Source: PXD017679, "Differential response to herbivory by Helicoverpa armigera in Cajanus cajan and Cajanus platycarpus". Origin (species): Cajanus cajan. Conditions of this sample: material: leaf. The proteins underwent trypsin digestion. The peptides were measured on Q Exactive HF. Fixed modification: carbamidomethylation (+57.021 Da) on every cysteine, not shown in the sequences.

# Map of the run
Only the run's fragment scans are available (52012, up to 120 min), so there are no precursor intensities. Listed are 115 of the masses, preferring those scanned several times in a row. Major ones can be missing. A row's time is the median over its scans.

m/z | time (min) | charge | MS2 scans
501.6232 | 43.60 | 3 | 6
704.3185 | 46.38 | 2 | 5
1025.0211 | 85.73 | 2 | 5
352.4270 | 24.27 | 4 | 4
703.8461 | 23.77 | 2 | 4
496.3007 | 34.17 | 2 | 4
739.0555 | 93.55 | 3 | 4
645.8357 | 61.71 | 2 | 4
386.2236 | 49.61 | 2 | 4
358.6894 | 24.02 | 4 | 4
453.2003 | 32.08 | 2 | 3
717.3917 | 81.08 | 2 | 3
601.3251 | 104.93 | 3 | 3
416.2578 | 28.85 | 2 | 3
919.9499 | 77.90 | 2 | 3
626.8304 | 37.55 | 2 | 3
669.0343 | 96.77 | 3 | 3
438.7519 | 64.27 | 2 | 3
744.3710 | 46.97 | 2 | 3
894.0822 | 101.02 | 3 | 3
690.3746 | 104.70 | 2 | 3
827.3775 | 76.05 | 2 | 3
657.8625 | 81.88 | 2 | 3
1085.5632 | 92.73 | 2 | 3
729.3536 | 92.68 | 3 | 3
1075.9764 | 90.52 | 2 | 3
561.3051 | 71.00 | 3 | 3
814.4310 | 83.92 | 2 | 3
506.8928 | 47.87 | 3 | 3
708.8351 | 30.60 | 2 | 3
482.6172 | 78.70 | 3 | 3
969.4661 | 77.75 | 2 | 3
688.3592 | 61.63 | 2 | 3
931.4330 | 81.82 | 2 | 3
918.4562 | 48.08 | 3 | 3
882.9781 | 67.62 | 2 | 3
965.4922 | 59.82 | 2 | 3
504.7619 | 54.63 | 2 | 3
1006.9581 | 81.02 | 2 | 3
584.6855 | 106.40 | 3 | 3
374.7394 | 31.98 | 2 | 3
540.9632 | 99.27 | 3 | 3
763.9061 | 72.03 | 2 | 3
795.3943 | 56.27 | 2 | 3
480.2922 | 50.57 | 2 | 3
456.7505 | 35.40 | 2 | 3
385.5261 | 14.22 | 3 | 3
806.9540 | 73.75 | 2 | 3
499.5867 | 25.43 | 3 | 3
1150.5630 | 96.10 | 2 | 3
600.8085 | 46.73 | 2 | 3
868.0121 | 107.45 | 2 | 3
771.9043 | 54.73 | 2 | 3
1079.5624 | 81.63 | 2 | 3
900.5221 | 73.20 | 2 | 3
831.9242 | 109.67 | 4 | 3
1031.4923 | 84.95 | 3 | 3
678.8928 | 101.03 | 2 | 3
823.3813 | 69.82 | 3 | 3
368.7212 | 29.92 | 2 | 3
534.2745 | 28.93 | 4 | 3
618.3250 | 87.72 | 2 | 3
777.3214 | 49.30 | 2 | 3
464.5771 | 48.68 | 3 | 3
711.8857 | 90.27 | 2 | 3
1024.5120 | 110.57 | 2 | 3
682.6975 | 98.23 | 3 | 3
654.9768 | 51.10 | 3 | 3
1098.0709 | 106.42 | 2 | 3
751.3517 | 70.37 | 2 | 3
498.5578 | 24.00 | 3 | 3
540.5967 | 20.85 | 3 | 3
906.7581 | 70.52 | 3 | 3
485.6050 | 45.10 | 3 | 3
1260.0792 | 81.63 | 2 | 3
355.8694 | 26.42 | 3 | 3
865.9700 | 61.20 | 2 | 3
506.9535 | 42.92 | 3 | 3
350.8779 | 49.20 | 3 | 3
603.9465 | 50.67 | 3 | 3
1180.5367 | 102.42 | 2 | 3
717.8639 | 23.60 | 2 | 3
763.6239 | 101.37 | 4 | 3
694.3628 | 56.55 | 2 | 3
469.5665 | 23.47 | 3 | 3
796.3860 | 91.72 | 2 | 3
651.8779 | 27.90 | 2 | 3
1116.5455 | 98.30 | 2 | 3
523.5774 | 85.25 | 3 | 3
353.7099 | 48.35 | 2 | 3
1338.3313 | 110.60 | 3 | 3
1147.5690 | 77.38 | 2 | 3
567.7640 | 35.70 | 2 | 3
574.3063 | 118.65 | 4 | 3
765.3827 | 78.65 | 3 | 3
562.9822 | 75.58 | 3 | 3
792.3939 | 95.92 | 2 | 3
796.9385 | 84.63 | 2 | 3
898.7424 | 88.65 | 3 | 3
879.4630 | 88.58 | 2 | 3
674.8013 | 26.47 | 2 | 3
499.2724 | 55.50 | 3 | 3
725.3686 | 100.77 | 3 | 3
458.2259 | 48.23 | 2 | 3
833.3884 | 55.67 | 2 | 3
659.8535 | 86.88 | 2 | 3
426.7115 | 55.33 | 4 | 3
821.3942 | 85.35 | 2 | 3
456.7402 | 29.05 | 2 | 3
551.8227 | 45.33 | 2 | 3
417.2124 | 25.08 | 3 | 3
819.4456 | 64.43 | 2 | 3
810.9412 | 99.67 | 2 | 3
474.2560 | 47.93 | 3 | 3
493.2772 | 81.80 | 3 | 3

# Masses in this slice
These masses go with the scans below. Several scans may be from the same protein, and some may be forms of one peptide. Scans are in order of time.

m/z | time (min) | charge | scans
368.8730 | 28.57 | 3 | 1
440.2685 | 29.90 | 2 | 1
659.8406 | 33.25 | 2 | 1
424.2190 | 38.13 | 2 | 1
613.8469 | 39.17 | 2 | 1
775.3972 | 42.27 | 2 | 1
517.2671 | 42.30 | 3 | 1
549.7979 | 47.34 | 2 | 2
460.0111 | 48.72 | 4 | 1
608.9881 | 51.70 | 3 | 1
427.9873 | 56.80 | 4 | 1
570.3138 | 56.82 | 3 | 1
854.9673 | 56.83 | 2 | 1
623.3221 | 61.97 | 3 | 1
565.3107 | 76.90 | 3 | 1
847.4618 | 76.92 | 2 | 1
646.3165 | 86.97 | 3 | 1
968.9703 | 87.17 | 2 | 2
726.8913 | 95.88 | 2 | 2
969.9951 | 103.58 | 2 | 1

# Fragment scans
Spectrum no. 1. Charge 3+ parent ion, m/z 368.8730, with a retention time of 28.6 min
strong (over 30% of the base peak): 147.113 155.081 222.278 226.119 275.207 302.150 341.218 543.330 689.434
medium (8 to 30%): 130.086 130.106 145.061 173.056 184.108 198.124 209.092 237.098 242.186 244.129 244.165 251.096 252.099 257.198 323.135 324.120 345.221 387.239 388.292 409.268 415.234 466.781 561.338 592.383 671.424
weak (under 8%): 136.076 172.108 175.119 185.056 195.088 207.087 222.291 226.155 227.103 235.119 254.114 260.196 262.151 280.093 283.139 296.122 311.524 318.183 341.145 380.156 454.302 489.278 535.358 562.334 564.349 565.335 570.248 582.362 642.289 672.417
Leading candidate: GDDKPGFLKK [99%]
Peak annotations: 130.086 [y1-NH3+]; 145.061 [a2+]; 147.113 [y1+]; 173.056 [b2+]; 257.198 [y2-H2O+]; 275.207 [y2+]; 302.150 [internal PGF]; 311.524 [y8+++]; 318.183 [internal GFL]; 345.221 [y6++]; 388.292 [y3+]; 409.268 [y7++]; 415.234 [internal PGFL]; 466.781 [y8++]; 535.358 [y4+]; 543.330 [internal PGFLK]; 570.248 [b6+]; 592.383 [y5+]; 689.434 [y6+]

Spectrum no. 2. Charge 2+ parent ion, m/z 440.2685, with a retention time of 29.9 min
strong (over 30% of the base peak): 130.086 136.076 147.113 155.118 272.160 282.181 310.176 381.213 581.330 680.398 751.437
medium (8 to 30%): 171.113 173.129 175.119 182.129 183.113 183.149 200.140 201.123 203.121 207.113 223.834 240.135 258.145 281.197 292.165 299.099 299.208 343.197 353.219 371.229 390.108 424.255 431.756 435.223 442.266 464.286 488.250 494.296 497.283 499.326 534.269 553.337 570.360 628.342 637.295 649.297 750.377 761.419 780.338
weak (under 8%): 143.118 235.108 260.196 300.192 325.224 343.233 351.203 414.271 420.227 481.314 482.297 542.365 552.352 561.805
Leading candidate: KAVSIAYK [99%]
Peak annotations: 130.086 [y1-NH3+]; 136.076 [imm(Y)]; 143.118 [internal AV-CO]; 147.113 [y1+]; 171.113 [internal AV]; 173.129 [internal SI-CO]; 182.129 [b2-H2O+]; 183.113 [b2-NH3+]; 200.140 [b2+]; 201.123 [internal SI]; 207.113 [internal AY-CO]; 235.108 [internal AY]; 240.135 [internal AVS-H2O]; 258.145 [internal AVS]; 272.160 [internal SIA]; 281.197 [b3-H2O+]; 282.181 [b3-NH3+]; 292.165 [y2-H2O+]; 299.208 [b3+]; 300.192 [internal VSI]; 310.176 [y2+]; 371.229 [internal AVSI]; 381.213 [y3+]; 431.756 [prec-NH3++]; 435.223 [internal SIAY]; 481.314 [b5-H2O+]; 482.297 [b5-NH3+]; 494.296 [y4+]; 499.326 [b5+]; 542.365 [a6+]; 552.352 [b6-H2O+]; 553.337 [b6-NH3+]; 570.360 [b6+]; 581.330 [y5+]; 680.398 [y6+]; 751.437 [y7+]

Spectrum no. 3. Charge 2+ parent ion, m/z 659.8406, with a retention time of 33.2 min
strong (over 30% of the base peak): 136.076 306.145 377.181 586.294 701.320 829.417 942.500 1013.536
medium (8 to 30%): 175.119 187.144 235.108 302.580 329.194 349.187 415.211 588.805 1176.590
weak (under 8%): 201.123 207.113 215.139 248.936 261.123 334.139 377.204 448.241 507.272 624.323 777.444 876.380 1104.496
Leading candidate: AAYAIKDGAEGPR [99%]
Peak annotations: 136.076 [imm(Y)]; 175.119 [y1+]; 207.113 [internal AY-CO]; 235.108 [internal AY]; 306.145 [b3+]; 329.194 [y3+]; 349.187 [a4+]; 377.181 [b4+]; 415.211 [y8++]; 507.272 [y10++]; 586.294 [y6+]; 588.805 [y11++]; 624.323 [y12++]; 701.320 [y7+]; 829.417 [y8+]; 942.500 [y9+]; 1013.536 [y10+]; 1176.590 [y11+]

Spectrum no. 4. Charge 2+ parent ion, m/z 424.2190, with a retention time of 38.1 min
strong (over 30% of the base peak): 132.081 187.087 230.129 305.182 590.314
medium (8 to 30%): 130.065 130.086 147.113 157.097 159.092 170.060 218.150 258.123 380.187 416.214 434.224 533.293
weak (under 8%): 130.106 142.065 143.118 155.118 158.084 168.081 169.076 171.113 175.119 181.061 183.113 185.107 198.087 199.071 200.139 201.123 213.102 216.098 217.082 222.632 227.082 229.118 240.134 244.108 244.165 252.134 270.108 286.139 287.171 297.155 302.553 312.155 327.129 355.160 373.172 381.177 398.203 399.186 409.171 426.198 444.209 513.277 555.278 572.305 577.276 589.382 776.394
Leading candidate: AWGVESAK [99%]
Peak annotations: 130.086 [y1-NH3+]; 147.113 [y1+]; 157.097 [internal GV]; 159.092 [imm(W)]; 199.071 [internal ES-H2O]; 200.139 [y2-H2O+]; 201.123 [y2-NH3+]; 217.082 [internal ES]; 218.150 [y2+]; 229.118 [internal VE]; 230.129 [a2+]; 244.108 [internal WG]; 258.123 [b2+]; 286.139 [internal GVE]; 287.171 [y3-H2O+]; 305.182 [y3+]; 373.172 [internal GVES]; 380.187 [y7-NH3++]; 416.214 [y4-H2O+]; 434.224 [y4+]; 533.293 [y5+]; 572.305 [y6-H2O+]; 590.314 [y6+]; 776.394 [y7+]

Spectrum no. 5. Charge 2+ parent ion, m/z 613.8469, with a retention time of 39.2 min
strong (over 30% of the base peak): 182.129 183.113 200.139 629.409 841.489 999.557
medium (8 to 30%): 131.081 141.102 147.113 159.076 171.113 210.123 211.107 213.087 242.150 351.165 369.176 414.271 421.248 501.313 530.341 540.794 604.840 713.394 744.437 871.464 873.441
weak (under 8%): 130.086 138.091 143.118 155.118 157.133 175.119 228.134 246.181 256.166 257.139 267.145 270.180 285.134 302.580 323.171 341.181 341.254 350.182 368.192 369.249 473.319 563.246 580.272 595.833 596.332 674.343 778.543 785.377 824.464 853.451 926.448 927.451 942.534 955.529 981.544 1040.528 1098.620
Leading candidate: QVGTPDVGGLRK [99%]
Peak annotations: 130.086 [y1-NH3+]; 131.081 [internal GT-CO]; 143.118 [internal GL-CO]; 147.113 [y1+]; 159.076 [internal GT]; 171.113 [internal GL]; 200.139 [a2+]; 210.123 [b2-H2O+]; 211.107 [b2-NH3+]; 213.087 [internal PD]; 228.134 [b2+]; 267.145 [b3-H2O+]; 368.192 [b4-H2O+]; 369.176 [b4-NH3+]; 421.248 [y8++]; 473.319 [y4+]; 530.341 [y5+]; 540.794 [b11++]; 580.272 [b6-H2O+]; 604.840 [prec-H2O++]; 629.409 [y6+]; 744.437 [y7+]; 824.464 [y8-NH3+]; 841.489 [y8+]; 942.534 [y9+]; 981.544 [y10-H2O+]; 999.557 [y10+]; 1098.620 [y11+]

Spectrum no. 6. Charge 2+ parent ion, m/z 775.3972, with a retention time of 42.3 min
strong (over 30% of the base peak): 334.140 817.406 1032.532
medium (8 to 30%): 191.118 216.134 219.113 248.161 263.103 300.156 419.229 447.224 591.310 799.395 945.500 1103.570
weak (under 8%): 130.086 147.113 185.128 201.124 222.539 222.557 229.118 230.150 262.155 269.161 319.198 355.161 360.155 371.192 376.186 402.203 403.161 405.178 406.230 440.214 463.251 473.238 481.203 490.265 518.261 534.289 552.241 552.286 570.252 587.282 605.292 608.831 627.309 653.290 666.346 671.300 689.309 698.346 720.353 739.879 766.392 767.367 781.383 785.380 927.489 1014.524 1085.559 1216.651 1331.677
Leading candidate: AFDLASKPEGAGSATK [99%]
Peak annotations: 130.086 [y1-NH3+]; 147.113 [y1+]; 185.128 [internal LA]; 191.118 [a2+]; 201.124 [internal DL-CO]; 216.134 [internal SK]; 219.113 [b2+]; 229.118 [internal DL]; 230.150 [y2-H2O+]; 248.161 [y2+]; 263.103 [internal FD]; 300.156 [internal DLA]; 319.198 [y3+]; 334.140 [b3+]; 355.161 [internal PEGA]; 376.186 [internal FDL]; 406.230 [y4+]; 419.229 [a4+]; 447.224 [b4+]; 463.251 [y5+]; 490.265 [a5+]; 518.261 [b5+]; 534.289 [y6+]; 552.286 [y12++]; 587.282 [b6-H2O+]; 591.310 [y7+]; 605.292 [b6+]; 608.831 [y13++]; 666.346 [y14++]; 720.353 [y8+]; 739.879 [y15++]; 766.392 [prec-H2O++]; 799.395 [y9-H2O+]; 817.406 [y9+]; 927.489 [y10-H2O+]; 945.500 [y10+]; 1014.524 [y11-H2O+]; 1032.532 [y11+]; 1085.559 [y12-H2O+]; 1103.570 [y12+]; 1216.651 [y13+]; 1331.677 [y14+]

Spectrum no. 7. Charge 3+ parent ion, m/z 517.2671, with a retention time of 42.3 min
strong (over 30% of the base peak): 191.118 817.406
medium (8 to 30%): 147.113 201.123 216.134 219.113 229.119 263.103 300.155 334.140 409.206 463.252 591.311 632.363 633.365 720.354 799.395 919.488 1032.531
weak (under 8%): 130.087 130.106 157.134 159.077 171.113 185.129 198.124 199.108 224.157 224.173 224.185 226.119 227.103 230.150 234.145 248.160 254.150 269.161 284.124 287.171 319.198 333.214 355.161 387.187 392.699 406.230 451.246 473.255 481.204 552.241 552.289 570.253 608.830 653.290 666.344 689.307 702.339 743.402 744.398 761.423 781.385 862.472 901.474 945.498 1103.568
Same neutral mass as scan 6, in a different charge state and at about the same time. Shared peaks include that scan's y8+, y9+, y10+, y11+, y12+, y12++, y13++ and y14++.
Leading candidate: AFDLASKPEGAGSATK [99%]
Peak annotations: 130.087 [y1-NH3+]; 147.113 [y1+]; 157.134 [internal LA-CO]; 159.077 [internal AS]; 185.129 [internal LA]; 191.118 [a2+]; 198.124 [internal SK-H2O]; 199.108 [internal PE-CO]; 201.123 [internal DL-CO]; 216.134 [internal SK]; 219.113 [b2+]; 227.103 [internal PE]; 229.119 [internal DL]; 230.150 [y2-H2O+]; 248.160 [y2+]; 263.103 [internal FD]; 269.161 [internal ASK-H2O]; 284.124 [internal PEG]; 287.171 [internal ASK]; 300.155 [internal DLA]; 319.198 [y3+]; 334.140 [b3+]; 355.161 [internal PEGA]; 387.187 [internal DLAS]; 406.230 [y4+]; 409.206 [y9++]; 463.252 [y5+]; 473.255 [y10++]; 552.289 [y12++]; 591.311 [y7+]; 608.830 [y13++]; 666.344 [y14++]; 702.339 [b15++]; 720.354 [y8+]; 799.395 [y9-H2O+]; 817.406 [y9+]; 945.498 [y10+]; 1032.531 [y11+]; 1103.568 [y12+]

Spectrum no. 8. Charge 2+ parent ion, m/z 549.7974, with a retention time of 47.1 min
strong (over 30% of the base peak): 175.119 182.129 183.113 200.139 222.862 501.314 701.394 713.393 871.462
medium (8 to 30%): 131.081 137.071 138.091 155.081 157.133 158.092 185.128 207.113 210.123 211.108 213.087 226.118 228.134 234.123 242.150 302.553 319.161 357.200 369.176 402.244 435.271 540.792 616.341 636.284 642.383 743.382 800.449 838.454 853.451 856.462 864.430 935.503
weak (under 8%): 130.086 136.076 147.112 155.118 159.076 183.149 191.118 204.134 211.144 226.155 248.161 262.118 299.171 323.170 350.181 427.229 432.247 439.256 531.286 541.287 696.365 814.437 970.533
Against scan 5, this peptide measures about 128.10 Da lighter. Recurring here: scan 5's b2+. Shifted by that mass, divided by the ion's charge: that scan's y5+ to 402.244 (y4+ here), y6+ to 501.314 (y5+ here), y7+ to 616.341 (y6+ here), y8+ to 713.393 (y7+ here), y8++ to 357.200 (y7++ here).
Leading candidate: QVGTPDVGGLR [99%]
Peak annotations: 131.081 [internal GT-CO]; 158.092 [y1-NH3+]; 159.076 [internal GT]; 175.119 [y1+]; 200.139 [a2+]; 210.123 [b2-H2O+]; 211.108 [b2-NH3+]; 213.087 [internal PD]; 228.134 [b2+]; 357.200 [y7++]; 369.176 [b4-NH3+]; 402.244 [y4+]; 427.229 [y9-H2O++]; 501.314 [y5+]; 540.792 [prec-H2O++]; 541.287 [prec-NH3++]; 616.341 [y6+]; 696.365 [y7-NH3+]; 713.393 [y7+]; 814.437 [y8+]; 853.451 [y9-H2O+]; 871.462 [y9+]; 970.533 [y10+]

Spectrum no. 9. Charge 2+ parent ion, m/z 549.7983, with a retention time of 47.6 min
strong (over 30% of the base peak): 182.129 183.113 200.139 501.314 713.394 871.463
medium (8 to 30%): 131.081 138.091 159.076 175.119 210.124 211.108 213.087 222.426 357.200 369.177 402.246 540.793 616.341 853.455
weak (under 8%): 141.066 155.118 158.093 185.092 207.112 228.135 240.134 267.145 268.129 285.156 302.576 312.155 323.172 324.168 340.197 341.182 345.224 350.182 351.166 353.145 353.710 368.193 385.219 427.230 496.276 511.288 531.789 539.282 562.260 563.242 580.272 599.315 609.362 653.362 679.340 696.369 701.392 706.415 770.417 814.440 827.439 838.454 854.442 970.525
The same precursor as scan 8. Recurring here: scan 8's y4+, y5+, y6+, y7+, y7++, y8+, y9+ and y10+.
Leading candidate: QVGTPDVGGLR [99%]
Peak annotations: 131.081 [internal GT-CO]; 141.066 [internal GT-H2O]; 158.093 [y1-NH3+]; 159.076 [internal GT]; 175.119 [y1+]; 185.092 [internal PD-CO]; 200.139 [a2+]; 210.124 [b2-H2O+]; 211.108 [b2-NH3+]; 213.087 [internal PD]; 228.135 [b2+]; 267.145 [b3-H2O+]; 268.129 [b3-NH3+]; 285.156 [b3+]; 312.155 [internal PDV]; 345.224 [y3+]; 357.200 [y7++]; 368.193 [b4-H2O+]; 369.177 [b4-NH3+]; 385.219 [y4-NH3+]; 402.246 [y4+]; 427.230 [y9-H2O++]; 501.314 [y5+]; 539.282 [internal PDVGGL]; 540.793 [prec-H2O++]; 580.272 [b6-H2O+]; 599.315 [y6-NH3+]; 616.341 [y6+]; 679.340 [b7-H2O+]; 696.369 [y7-NH3+]; 713.394 [y7+]; 814.440 [y8+]; 853.455 [y9-H2O+]; 854.442 [y9-NH3+]; 871.463 [y9+]; 970.525 [y10+]

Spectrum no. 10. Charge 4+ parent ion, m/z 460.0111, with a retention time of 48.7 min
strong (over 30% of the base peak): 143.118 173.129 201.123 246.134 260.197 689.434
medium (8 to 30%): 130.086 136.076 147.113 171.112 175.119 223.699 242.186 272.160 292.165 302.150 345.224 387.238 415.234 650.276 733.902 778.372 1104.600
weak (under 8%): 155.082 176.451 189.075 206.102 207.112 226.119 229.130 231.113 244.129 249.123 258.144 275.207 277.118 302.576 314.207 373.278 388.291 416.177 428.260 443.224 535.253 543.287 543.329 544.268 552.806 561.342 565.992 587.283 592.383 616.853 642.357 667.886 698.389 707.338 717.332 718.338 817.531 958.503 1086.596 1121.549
Compared with scan 1, the neutral mass is about 732.42 Da heavier. The peaks in common include scan 1's y1+, y2+, y3+, y5+, y6+ and y6++.
Leading candidate: AVSIAYKGDDKPGFLKK [99%]
Peak annotations: 130.086 [y1-NH3+]; 136.076 [imm(Y)]; 143.118 [a2+]; 147.113 [y1+]; 171.112 [b2+]; 258.144 [b3+]; 272.160 [internal SIA]; 275.207 [y2+]; 302.150 [internal PGF]; 345.224 [y6++]; 388.291 [y3+]; 415.234 [internal PGFL]; 416.177 [internal KGDD]; 543.329 [internal PGFLK]; 552.806 [y10++]; 592.383 [y5+]; 616.853 [y11++]; 689.434 [y6+]; 698.389 [y12++]; 733.902 [y13++]; 817.531 [y7+]; 1086.596 [y10-H2O+]; 1104.600 [y10+]

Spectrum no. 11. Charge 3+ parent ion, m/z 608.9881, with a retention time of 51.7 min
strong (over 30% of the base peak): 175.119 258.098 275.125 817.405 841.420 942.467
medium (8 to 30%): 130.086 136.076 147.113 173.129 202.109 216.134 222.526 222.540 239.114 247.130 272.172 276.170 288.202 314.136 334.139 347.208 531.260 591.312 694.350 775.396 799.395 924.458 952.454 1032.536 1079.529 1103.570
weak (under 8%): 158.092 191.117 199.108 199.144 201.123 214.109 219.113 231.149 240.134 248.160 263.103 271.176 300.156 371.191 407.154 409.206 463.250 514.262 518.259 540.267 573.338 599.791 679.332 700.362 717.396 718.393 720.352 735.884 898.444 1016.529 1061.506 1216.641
Compared with scan 6, the neutral mass is about 275.16 Da heavier. Recurring here: that scan's y1+, y2+, y5+, y7+, y8+, y9+, y11+ and y12+.
Leading candidate: FKAFDLASKPEGAGSATK [99%]
Peak annotations: 130.086 [y1-NH3+]; 147.113 [y1+]; 248.160 [y2+]; 276.170 [b2+]; 300.156 [internal DLA]; 334.139 [internal AFD]; 347.208 [b3+]; 409.206 [y9++]; 463.250 [y5+]; 591.312 [y7+]; 720.352 [y8+]; 775.396 [y16++]; 799.395 [y9-H2O+]; 817.405 [y9+]; 1032.536 [y11+]; 1103.570 [y12+]

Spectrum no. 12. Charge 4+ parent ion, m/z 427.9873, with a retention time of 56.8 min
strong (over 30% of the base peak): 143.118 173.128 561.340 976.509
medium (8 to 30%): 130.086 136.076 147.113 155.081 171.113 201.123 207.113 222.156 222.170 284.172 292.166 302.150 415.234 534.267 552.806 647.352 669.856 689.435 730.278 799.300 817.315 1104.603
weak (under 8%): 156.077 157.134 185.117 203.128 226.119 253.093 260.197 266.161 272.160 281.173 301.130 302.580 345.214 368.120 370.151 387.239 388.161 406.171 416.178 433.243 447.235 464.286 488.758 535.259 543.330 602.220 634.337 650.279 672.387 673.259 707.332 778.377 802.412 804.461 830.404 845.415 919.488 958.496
Compared with scan 10, this peptide measures about 128.10 Da lighter. Recurring here: that scan's b2+ and y1+. Shifted by that mass, divided by the ion's charge: that scan's y3+ to 260.197 (y2+ here), y5+ to 464.286 (y4+ here), y6+ to 561.340 (y5+ here), y6++ to 281.173 (y5++ here), y7+ to 689.435 (y6+ here).
Leading candidate: AVSIAYKGDDKPGFLK [99%]
Peak annotations: 130.086 [y1-NH3+]; 136.076 [imm(Y)]; 143.118 [a2+]; 147.113 [y1+]; 155.081 [internal PG]; 171.113 [b2+]; 173.128 [internal SI-CO]; 201.123 [internal SI]; 260.197 [y2+]; 272.160 [internal SIA]; 281.173 [y5++]; 292.166 [internal YK]; 302.150 [internal PGF]; 415.234 [internal PGFL]; 416.178 [internal KGDD]; 464.286 [y4+]; 488.758 [y9++]; 552.806 [y10++]; 561.340 [y5+]; 634.337 [y11++]; 669.856 [y12++]; 689.435 [y6+]; 804.461 [y7+]; 919.488 [y8+]; 958.496 [y9-H2O+]; 976.509 [y9+]; 1104.603 [y10+]

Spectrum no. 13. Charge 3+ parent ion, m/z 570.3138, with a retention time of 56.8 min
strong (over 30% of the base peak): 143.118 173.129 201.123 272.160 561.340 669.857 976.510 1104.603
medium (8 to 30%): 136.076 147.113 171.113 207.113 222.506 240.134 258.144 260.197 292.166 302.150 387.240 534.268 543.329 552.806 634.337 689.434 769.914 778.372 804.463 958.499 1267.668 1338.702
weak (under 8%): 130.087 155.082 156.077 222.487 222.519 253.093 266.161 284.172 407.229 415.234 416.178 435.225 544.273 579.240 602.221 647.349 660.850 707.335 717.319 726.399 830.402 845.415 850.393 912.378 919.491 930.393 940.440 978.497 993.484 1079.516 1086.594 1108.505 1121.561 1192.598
Same neutral mass as scan 12, at another charge and at about the same time. Shared peaks include that scan's y6+, y7+, y8+, y9+, y10+, y10++, y11++ and y12++.
Leading candidate: AVSIAYKGDDKPGFLK [99%]
Peak annotations: 130.087 [y1-NH3+]; 136.076 [imm(Y)]; 143.118 [a2+]; 147.113 [y1+]; 155.082 [internal PG]; 171.113 [b2+]; 240.134 [b3-H2O+]; 258.144 [b3+]; 260.197 [y2+]; 272.160 [internal SIA]; 292.166 [internal YK]; 302.150 [internal PGF]; 415.234 [internal PGFL]; 416.178 [internal KGDD]; 435.225 [internal SIAY]; 552.806 [y10++]; 561.340 [y5+]; 634.337 [y11++]; 660.850 [y12-H2O++]; 669.857 [y12++]; 689.434 [y6+]; 726.399 [y13++]; 769.914 [y14++]; 804.463 [y7+]; 919.491 [y8+]; 958.499 [y9-H2O+]; 976.510 [y9+]; 1086.594 [y10-H2O+]; 1104.603 [y10+]; 1267.668 [y11+]; 1338.702 [y12+]
Apparently also in the isolation window: ISFDHDAGSMISYHK, 3+, precursor 569.93. Ions: 201.123 [b2+]; 284.172 [y2+]; 534.268 [y4+]; 647.349 [y5+]; 930.393 [b9+]; 993.484 [y9+]; 1108.505 [y10+]

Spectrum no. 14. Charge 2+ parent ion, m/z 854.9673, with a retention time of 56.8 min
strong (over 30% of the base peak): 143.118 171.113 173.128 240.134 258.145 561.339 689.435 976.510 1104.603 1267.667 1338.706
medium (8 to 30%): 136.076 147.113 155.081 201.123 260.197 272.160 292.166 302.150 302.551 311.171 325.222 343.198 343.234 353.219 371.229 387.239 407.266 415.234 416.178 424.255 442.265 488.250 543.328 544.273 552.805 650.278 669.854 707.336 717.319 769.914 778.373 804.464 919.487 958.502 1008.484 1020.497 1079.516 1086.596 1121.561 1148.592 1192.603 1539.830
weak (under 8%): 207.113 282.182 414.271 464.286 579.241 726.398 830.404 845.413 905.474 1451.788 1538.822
The same neutral mass as scan 12, at another charge and at about the same time. Shared peaks include scan 12's y5+, y6+, y7+, y8+, y9+, y10+, y10++ and y12++.
Leading candidate: AVSIAYKGDDKPGFLK [99%]
Peak annotations: 136.076 [imm(Y)]; 143.118 [a2+]; 147.113 [y1+]; 155.081 [internal PG]; 171.113 [b2+]; 173.128 [internal SI-CO]; 201.123 [internal SI]; 240.134 [b3-H2O+]; 258.145 [b3+]; 260.197 [y2+]; 272.160 [internal SIA]; 292.166 [internal YK]; 302.150 [internal PGF]; 343.234 [a4+]; 353.219 [b4-H2O+]; 371.229 [b4+]; 407.266 [y3+]; 414.271 [a5+]; 415.234 [internal PGFL]; 416.178 [internal KGDD]; 424.255 [b5-H2O+]; 442.265 [b5+]; 464.286 [y4+]; 552.805 [y10++]; 561.339 [y5+]; 669.854 [y12++]; 689.435 [y6+]; 726.398 [y13++]; 769.914 [y14++]; 804.464 [y7+]; 905.474 [b9+]; 919.487 [y8+]; 958.502 [y9-H2O+]; 976.510 [y9+]; 1020.497 [b10+]; 1086.596 [y10-H2O+]; 1104.603 [y10+]; 1148.592 [b11+]; 1267.667 [y11+]; 1338.706 [y12+]; 1451.788 [y13+]; 1538.822 [y14+]; 1539.830 [y14+ iso1]

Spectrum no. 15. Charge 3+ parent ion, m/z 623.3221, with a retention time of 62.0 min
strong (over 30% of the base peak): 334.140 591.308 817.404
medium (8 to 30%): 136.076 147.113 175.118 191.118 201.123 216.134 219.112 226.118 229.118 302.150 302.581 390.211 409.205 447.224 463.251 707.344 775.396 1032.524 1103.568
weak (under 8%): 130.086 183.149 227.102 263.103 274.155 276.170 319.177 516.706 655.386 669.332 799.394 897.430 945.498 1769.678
Compared with scan 11, this peptide measures about 43.00 Da heavier. Recurring here: that scan's y1+, y5+, y7+, y9+, y9++, y11+ and y12+. Shifted by that mass: that scan's b2+ to 319.177, b3+ to 390.211.
Leading candidate: FK[Carbamyl]AFDLASKPEGAGSATK [85%]; else [Carbamyl]-FKAFDLASKPEGAGSATK [5%]
Same sequence; the site is what is uncertain.
Peak annotations for the first candidate: 130.086 [y1-NH3+]; 147.113 [y1+]; 191.118 [internal AF-CO]; 201.123 [internal DL-CO]; 216.134 [internal SK]; 219.112 [internal AF]; 227.102 [internal PE]; 229.118 [internal DL]; 263.103 [internal FD]; 302.150 [b2-NH3+]; 319.177 [b2+]; 334.140 [internal AFD]; 390.211 [b3+]; 409.205 [y9++]; 447.224 [internal AFDL]; 463.251 [y5+]; 591.308 [y7+]; 799.394 [y9-H2O+]; 817.404 [y9+]; 945.498 [y10+]; 1032.524 [y11+]; 1103.568 [y12+]

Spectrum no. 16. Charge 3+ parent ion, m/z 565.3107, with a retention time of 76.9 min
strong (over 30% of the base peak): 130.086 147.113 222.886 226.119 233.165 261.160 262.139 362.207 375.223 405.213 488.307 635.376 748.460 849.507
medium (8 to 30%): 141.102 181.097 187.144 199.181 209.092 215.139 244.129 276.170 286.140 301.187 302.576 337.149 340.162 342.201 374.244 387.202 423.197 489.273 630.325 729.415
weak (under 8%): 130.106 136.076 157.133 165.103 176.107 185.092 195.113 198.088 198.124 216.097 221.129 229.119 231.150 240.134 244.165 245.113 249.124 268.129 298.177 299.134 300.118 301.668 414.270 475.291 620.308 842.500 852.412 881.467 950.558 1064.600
Leading candidate: FKEPQNTTLFILDK [99%]
Peak annotations: 130.086 [y1-NH3+]; 147.113 [y1+]; 187.144 [internal TL-CO]; 198.088 [internal NT-H2O]; 198.124 [internal PQ-CO]; 215.139 [internal TL]; 216.097 [internal NT]; 226.119 [internal PQ]; 229.119 [internal LD]; 233.165 [internal LF-CO]; 244.129 [y2-H2O+]; 245.113 [y2-NH3+]; 261.160 [internal LF]; 262.139 [y2+]; 276.170 [b2+]; 340.162 [internal PQN]; 342.201 [internal ILD]; 362.207 [internal TLF]; 374.244 [internal LFI]; 375.223 [y3+]; 387.202 [b3-H2O+]; 405.213 [b3+]; 475.291 [internal TLFI]; 488.307 [y4+]; 489.273 [internal FILD]; 630.325 [b5+]; 635.376 [y5+]; 748.460 [y6+]; 849.507 [y7+]; 950.558 [y8+]; 1064.600 [y9+]

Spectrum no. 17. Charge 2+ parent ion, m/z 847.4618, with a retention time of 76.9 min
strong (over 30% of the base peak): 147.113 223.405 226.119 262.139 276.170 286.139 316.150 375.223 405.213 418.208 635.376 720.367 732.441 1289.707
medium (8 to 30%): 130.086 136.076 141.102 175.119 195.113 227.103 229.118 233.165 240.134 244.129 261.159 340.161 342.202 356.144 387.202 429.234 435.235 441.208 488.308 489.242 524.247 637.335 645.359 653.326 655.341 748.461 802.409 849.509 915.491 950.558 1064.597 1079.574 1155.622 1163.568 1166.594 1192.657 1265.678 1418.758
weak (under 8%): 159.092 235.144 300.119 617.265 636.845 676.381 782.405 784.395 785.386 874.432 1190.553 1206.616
Same neutral mass as scan 16, in a different charge state and at about the same time. The peaks in common include scan 16's y2+, y3+, y4+, y5+, y6+, y7+, y8+ and y9+.
Leading candidate: FKEPQNTTLFILDK [99%]
Peak annotations: 130.086 [y1-NH3+]; 147.113 [y1+]; 226.119 [internal PQ]; 227.103 [internal EP]; 229.118 [internal LD]; 233.165 [internal LF-CO]; 244.129 [y2-H2O+]; 261.159 [internal LF]; 262.139 [y2+]; 276.170 [b2+]; 340.161 [internal PQN]; 342.202 [internal ILD]; 375.223 [y3+]; 387.202 [b3-H2O+]; 405.213 [b3+]; 441.208 [internal PQNT]; 488.308 [y4+]; 635.376 [y5+]; 636.845 [y11-NH3++]; 645.359 [y11++]; 655.341 [internal PQNTTL]; 748.461 [y6+]; 849.509 [y7+]; 950.558 [y8+]; 1064.597 [y9+]; 1192.657 [y10+]; 1206.616 [b10+]; 1289.707 [y11+]; 1418.758 [y12+]

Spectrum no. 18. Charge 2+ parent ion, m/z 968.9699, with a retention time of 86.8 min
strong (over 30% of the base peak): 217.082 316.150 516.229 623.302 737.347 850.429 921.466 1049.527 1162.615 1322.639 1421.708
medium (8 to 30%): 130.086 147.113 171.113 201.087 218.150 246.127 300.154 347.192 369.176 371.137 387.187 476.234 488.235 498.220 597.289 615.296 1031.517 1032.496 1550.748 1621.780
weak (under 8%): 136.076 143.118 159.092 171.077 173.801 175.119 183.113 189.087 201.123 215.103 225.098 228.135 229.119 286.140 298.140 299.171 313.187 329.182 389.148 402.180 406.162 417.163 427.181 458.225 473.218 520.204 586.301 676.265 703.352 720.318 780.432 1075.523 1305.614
Leading candidate: TDVAEVCIQALNFEEAK [99%]
Peak annotations: 130.086 [y1-NH3+]; 143.118 [internal VA-CO]; 147.113 [y1+]; 171.113 [internal VA]; 189.087 [a2+]; 201.087 [internal AE]; 201.123 [y2-NH3+]; 215.103 [internal DV]; 217.082 [b2+]; 218.150 [y2+]; 228.135 [internal LN]; 229.119 [internal EV]; 286.140 [internal DVA]; 298.140 [b3-H2O+]; 299.171 [internal ALN]; 300.154 [internal VAE]; 313.187 [internal IQA]; 316.150 [b3+]; 329.182 [y3-H2O+]; 347.192 [y3+]; 369.176 [b4-H2O+]; 371.137 [internal EVC-H2O]; 387.187 [b4+]; 389.148 [internal EVC]; 402.180 [internal CIQ]; 406.162 [internal FEE]; 458.225 [y4-H2O+]; 473.218 [internal CIQA]; 476.234 [y4+]; 488.235 [a5+]; 498.220 [b5-H2O+]; 516.229 [b5+]; 520.204 [internal NFEE]; 597.289 [b6-H2O+]; 615.296 [b6+]; 623.302 [y5+]; 720.318 [y6-NH3+]; 737.347 [y6+]; 850.429 [y7+]; 921.466 [y8+]; 1031.517 [y9-H2O+]; 1032.496 [y9-NH3+]; 1049.527 [y9+]; 1162.615 [y10+]; 1305.614 [y11-NH3+]; 1322.639 [y11+]; 1421.708 [y12+]; 1550.748 [y13+]; 1621.780 [y14+]

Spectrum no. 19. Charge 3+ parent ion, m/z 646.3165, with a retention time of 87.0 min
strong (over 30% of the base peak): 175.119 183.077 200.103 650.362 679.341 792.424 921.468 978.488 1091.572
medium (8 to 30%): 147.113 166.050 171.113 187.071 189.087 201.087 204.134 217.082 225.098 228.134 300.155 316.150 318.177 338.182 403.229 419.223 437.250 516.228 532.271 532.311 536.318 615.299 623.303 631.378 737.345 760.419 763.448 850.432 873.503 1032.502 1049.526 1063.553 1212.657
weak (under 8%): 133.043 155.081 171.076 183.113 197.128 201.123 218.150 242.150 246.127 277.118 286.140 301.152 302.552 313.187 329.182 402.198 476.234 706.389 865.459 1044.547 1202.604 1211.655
Same neutral mass as scan 18, at another charge and at about the same time. The peaks in common include that scan's y1+, y2+, y4+, y5+, y6+, y7+, y8+ and y9+.
Leading candidate: TDVAEVCIQALNFEEAK [99%]
Peak annotations: 133.043 [imm(C(cam))]; 147.113 [y1+]; 189.087 [a2+]; 201.123 [y2-NH3+]; 217.082 [b2+]; 218.150 [y2+]; 316.150 [b3+]; 329.182 [y3-H2O+]; 476.234 [y4+]; 516.228 [b5+]; 615.299 [b6+]; 623.303 [y5+]; 737.345 [y6+]; 850.432 [y7+]; 921.468 [y8+]; 1032.502 [y9-NH3+]; 1049.526 [y9+]
Apparently also in the isolation window: AQLGEIFELDR, 2+, precursor 645.84. Ions: 175.119 [y1+]; 200.103 [b2+]; 313.187 [b3+]; 403.229 [y3+]; 532.271 [y4+]; 679.341 [y5+]; 792.424 [y6+]; 978.488 [y8+]; 1091.572 [y9+]

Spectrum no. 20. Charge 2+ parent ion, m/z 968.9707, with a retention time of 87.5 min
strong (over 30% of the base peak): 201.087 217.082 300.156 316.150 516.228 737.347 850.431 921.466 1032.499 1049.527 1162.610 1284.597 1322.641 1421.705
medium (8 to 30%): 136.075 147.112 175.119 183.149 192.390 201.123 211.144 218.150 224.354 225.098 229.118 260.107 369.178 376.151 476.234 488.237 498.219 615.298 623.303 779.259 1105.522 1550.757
The same neutral mass as scan 19, at another charge. Recurring here: that scan's y1+, y2+, y4+, y5+, y6+, y7+, y8+ and y9+.
Leading candidate: TDVAEVCIQALNFEEAK [99%]
Peak annotations: 147.112 [y1+]; 201.087 [internal AE]; 201.123 [y2-NH3+]; 217.082 [b2+]; 218.150 [y2+]; 229.118 [internal EV]; 260.107 [internal VC]; 300.156 [internal VAE]; 316.150 [b3+]; 369.178 [b4-H2O+]; 476.234 [y4+]; 488.237 [a5+]; 498.219 [b5-H2O+]; 516.228 [b5+]; 615.298 [b6+]; 623.303 [y5+]; 737.347 [y6+]; 850.431 [y7+]; 921.466 [y8+]; 1032.499 [y9-NH3+]; 1049.527 [y9+]; 1162.610 [y10+]; 1322.641 [y11+]; 1421.705 [y12+]; 1550.757 [y13+]

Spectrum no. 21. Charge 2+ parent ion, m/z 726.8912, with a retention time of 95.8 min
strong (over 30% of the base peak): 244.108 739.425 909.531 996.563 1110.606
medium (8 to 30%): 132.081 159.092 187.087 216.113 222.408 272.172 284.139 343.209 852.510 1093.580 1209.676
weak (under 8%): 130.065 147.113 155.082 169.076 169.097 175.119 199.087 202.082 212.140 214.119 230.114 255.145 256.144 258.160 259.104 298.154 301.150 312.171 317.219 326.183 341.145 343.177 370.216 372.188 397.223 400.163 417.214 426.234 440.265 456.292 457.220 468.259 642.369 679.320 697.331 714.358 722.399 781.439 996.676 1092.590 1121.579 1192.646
Leading candidate: GWVNSGLPWIAPR [99%]
Peak annotations: 159.092 [imm(W)]; 169.097 [internal AP]; 175.119 [y1+]; 202.082 [internal NS]; 214.119 [internal VN]; 216.113 [a2+]; 244.108 [b2+]; 255.145 [y2-NH3+]; 256.144 [internal PW-CO]; 259.104 [internal NSG]; 272.172 [y2+]; 284.139 [internal PW]; 301.150 [internal VNS]; 326.183 [y3-NH3+]; 343.177 [b3+]; 343.209 [y3+]; 370.216 [y6++]; 372.188 [internal NSGL]; 397.223 [internal LPW]; 456.292 [y4+]; 457.220 [b4+]; 468.259 [internal PWIA]; 642.369 [y5+]; 697.331 [b7-NH3+]; 714.358 [b7+]; 722.399 [y6-NH3+]; 739.425 [y6+]; 852.510 [y7+]; 909.531 [y8+]; 996.563 [y9+]; 1092.590 [y10-H2O+]; 1093.580 [y10-NH3+]; 1110.606 [y10+]; 1192.646 [y11-NH3+]; 1209.676 [y11+]

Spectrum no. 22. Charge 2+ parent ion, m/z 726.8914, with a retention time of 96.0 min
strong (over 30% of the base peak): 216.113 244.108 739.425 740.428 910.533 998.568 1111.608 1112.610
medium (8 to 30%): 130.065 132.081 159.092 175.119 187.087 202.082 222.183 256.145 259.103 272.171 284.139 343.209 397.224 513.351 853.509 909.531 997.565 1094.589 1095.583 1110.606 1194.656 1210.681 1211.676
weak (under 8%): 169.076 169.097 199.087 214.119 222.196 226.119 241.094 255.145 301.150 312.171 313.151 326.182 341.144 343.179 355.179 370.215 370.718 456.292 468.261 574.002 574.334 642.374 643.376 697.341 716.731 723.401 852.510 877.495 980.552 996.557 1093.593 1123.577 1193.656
Same precursor as scan 21 and at about the same time. Recurring here: scan 21's y4+, y5+, y6+, y6++, y7+, y8+, y9+ and y10+.
Leading candidate: GWVNSGLPWIAPR [99%]
Peak annotations: 159.092 [imm(W)]; 175.119 [y1+]; 216.113 [a2+]; 241.094 [internal NSG-H2O]; 244.108 [b2+]; 255.145 [y2-NH3+]; 259.103 [internal NSG]; 272.171 [y2+]; 301.150 [internal VNS]; 326.182 [y3-NH3+]; 343.179 [b3+]; 343.209 [y3+]; 370.215 [y6++]; 397.224 [internal LPW]; 456.292 [y4+]; 468.261 [internal PWIA]; 642.374 [y5+]; 739.425 [y6+]; 852.510 [y7+]; 909.531 [y8+]; 996.557 [y9+]; 1110.606 [y10+]

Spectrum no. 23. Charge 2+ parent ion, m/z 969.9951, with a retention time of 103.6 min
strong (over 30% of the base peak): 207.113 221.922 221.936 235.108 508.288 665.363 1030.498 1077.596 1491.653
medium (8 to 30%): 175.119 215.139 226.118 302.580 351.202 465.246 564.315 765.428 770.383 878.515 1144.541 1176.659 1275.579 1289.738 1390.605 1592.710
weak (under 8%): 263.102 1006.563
Leading candidate: FDGNSELVAELVTVNGFK [99%]
Peak annotations: 235.108 [a2+]; 263.102 [b2+]; 351.202 [y3+]; 465.246 [y4+]; 564.315 [y5+]; 665.363 [y6+]; 1006.563 [y9+]; 1077.596 [y10+]; 1176.659 [y11+]; 1289.738 [y12+]
Apparently also in the isolation window: SFITTDMNPYFDSFVR, 2+, precursor 970.45. Ions: 175.119 [y1+]; 508.288 [y4+]; 770.383 [y6+]; 1030.498 [y8+]; 1144.541 [y9+]; 1275.579 [y10+]; 1390.605 [y11+]; 1491.653 [y12+]; 1592.710 [y13+]

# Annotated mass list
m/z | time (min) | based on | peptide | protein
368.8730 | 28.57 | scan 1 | GDDKPGFLKK | Uncharacterized protein At4g01050 family (A0A151SMS0)
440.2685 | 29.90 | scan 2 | KAVSIAYK | Uncharacterized protein At4g01050 family (A0A151SMS0)
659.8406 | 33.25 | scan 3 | AAYAIKDGAEGPR | Uncharacterized protein At4g01050 family (A0A151SMS0)
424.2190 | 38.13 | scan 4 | AWGVESAK | Uncharacterized protein At4g01050 family (A0A151SMS0)
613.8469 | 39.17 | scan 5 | QVGTPDVGGLRK | Uncharacterized protein At4g01050 family (A0A151SMS0)
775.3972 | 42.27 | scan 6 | AFDLASKPEGAGSATK | NAD(P)-binding domain-containing protein (A0A151RQS3)
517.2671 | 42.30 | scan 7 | AFDLASKPEGAGSATK | NAD(P)-binding domain-containing protein (A0A151RQS3)
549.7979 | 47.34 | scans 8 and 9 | QVGTPDVGGLR | Uncharacterized protein At4g01050 family (A0A151SMS0)
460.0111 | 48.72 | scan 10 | AVSIAYKGDDKPGFLKK | Uncharacterized protein At4g01050 family (A0A151SMS0)
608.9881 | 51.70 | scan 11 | FKAFDLASKPEGAGSATK | NAD(P)-binding domain-containing protein (A0A151RQS3)
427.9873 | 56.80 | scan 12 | AVSIAYKGDDKPGFLK | Uncharacterized protein At4g01050 family (A0A151SMS0)
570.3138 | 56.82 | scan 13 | AVSIAYKGDDKPGFLK | Uncharacterized protein At4g01050 family (A0A151SMS0)
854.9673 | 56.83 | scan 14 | AVSIAYKGDDKPGFLK | Uncharacterized protein At4g01050 family (A0A151SMS0)
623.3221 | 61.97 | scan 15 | FK[Carbamyl]AFDLASKPEGAGSATK (site uncertain) | NAD(P)-binding domain-containing protein (A0A151RQS3)
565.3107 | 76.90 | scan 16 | FKEPQNTTLFILDK | Uncharacterized protein At4g01050 family (A0A151SMS0)
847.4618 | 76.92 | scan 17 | FKEPQNTTLFILDK | Uncharacterized protein At4g01050 family (A0A151SMS0)
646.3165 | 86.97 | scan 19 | TDVAEVCIQALNFEEAK | NAD(P)-binding domain-containing protein (A0A151RQS3)
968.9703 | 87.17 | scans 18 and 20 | TDVAEVCIQALNFEEAK | NAD(P)-binding domain-containing protein (A0A151RQS3)
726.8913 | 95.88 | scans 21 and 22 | GWVNSGLPWIAPR | Uncharacterized protein At4g01050 family (A0A151SMS0)
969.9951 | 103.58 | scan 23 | FDGNSELVAELVTVNGFK | Uncharacterized protein At4g01050 family (A0A151SMS0)

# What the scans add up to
- Scans 1, 2, 3, 4, 5, 8, 9, 10, 12, 13, 14, 16, 17, 21, 22 and 23: 11 peptides of Uncharacterized protein At4g01050 family (KK1_002305, A0A151SMS0). These scans cover residues 90-97, 122-151 and 156-213 of its 400 residues.
- Scans 6, 7, 11, 15, 18, 19 and 20: 3 peptides of NAD(P)-binding domain-containing protein (KK1_033582, A0A151RQS3). These scans cover residues 278-312 of its 325 residues.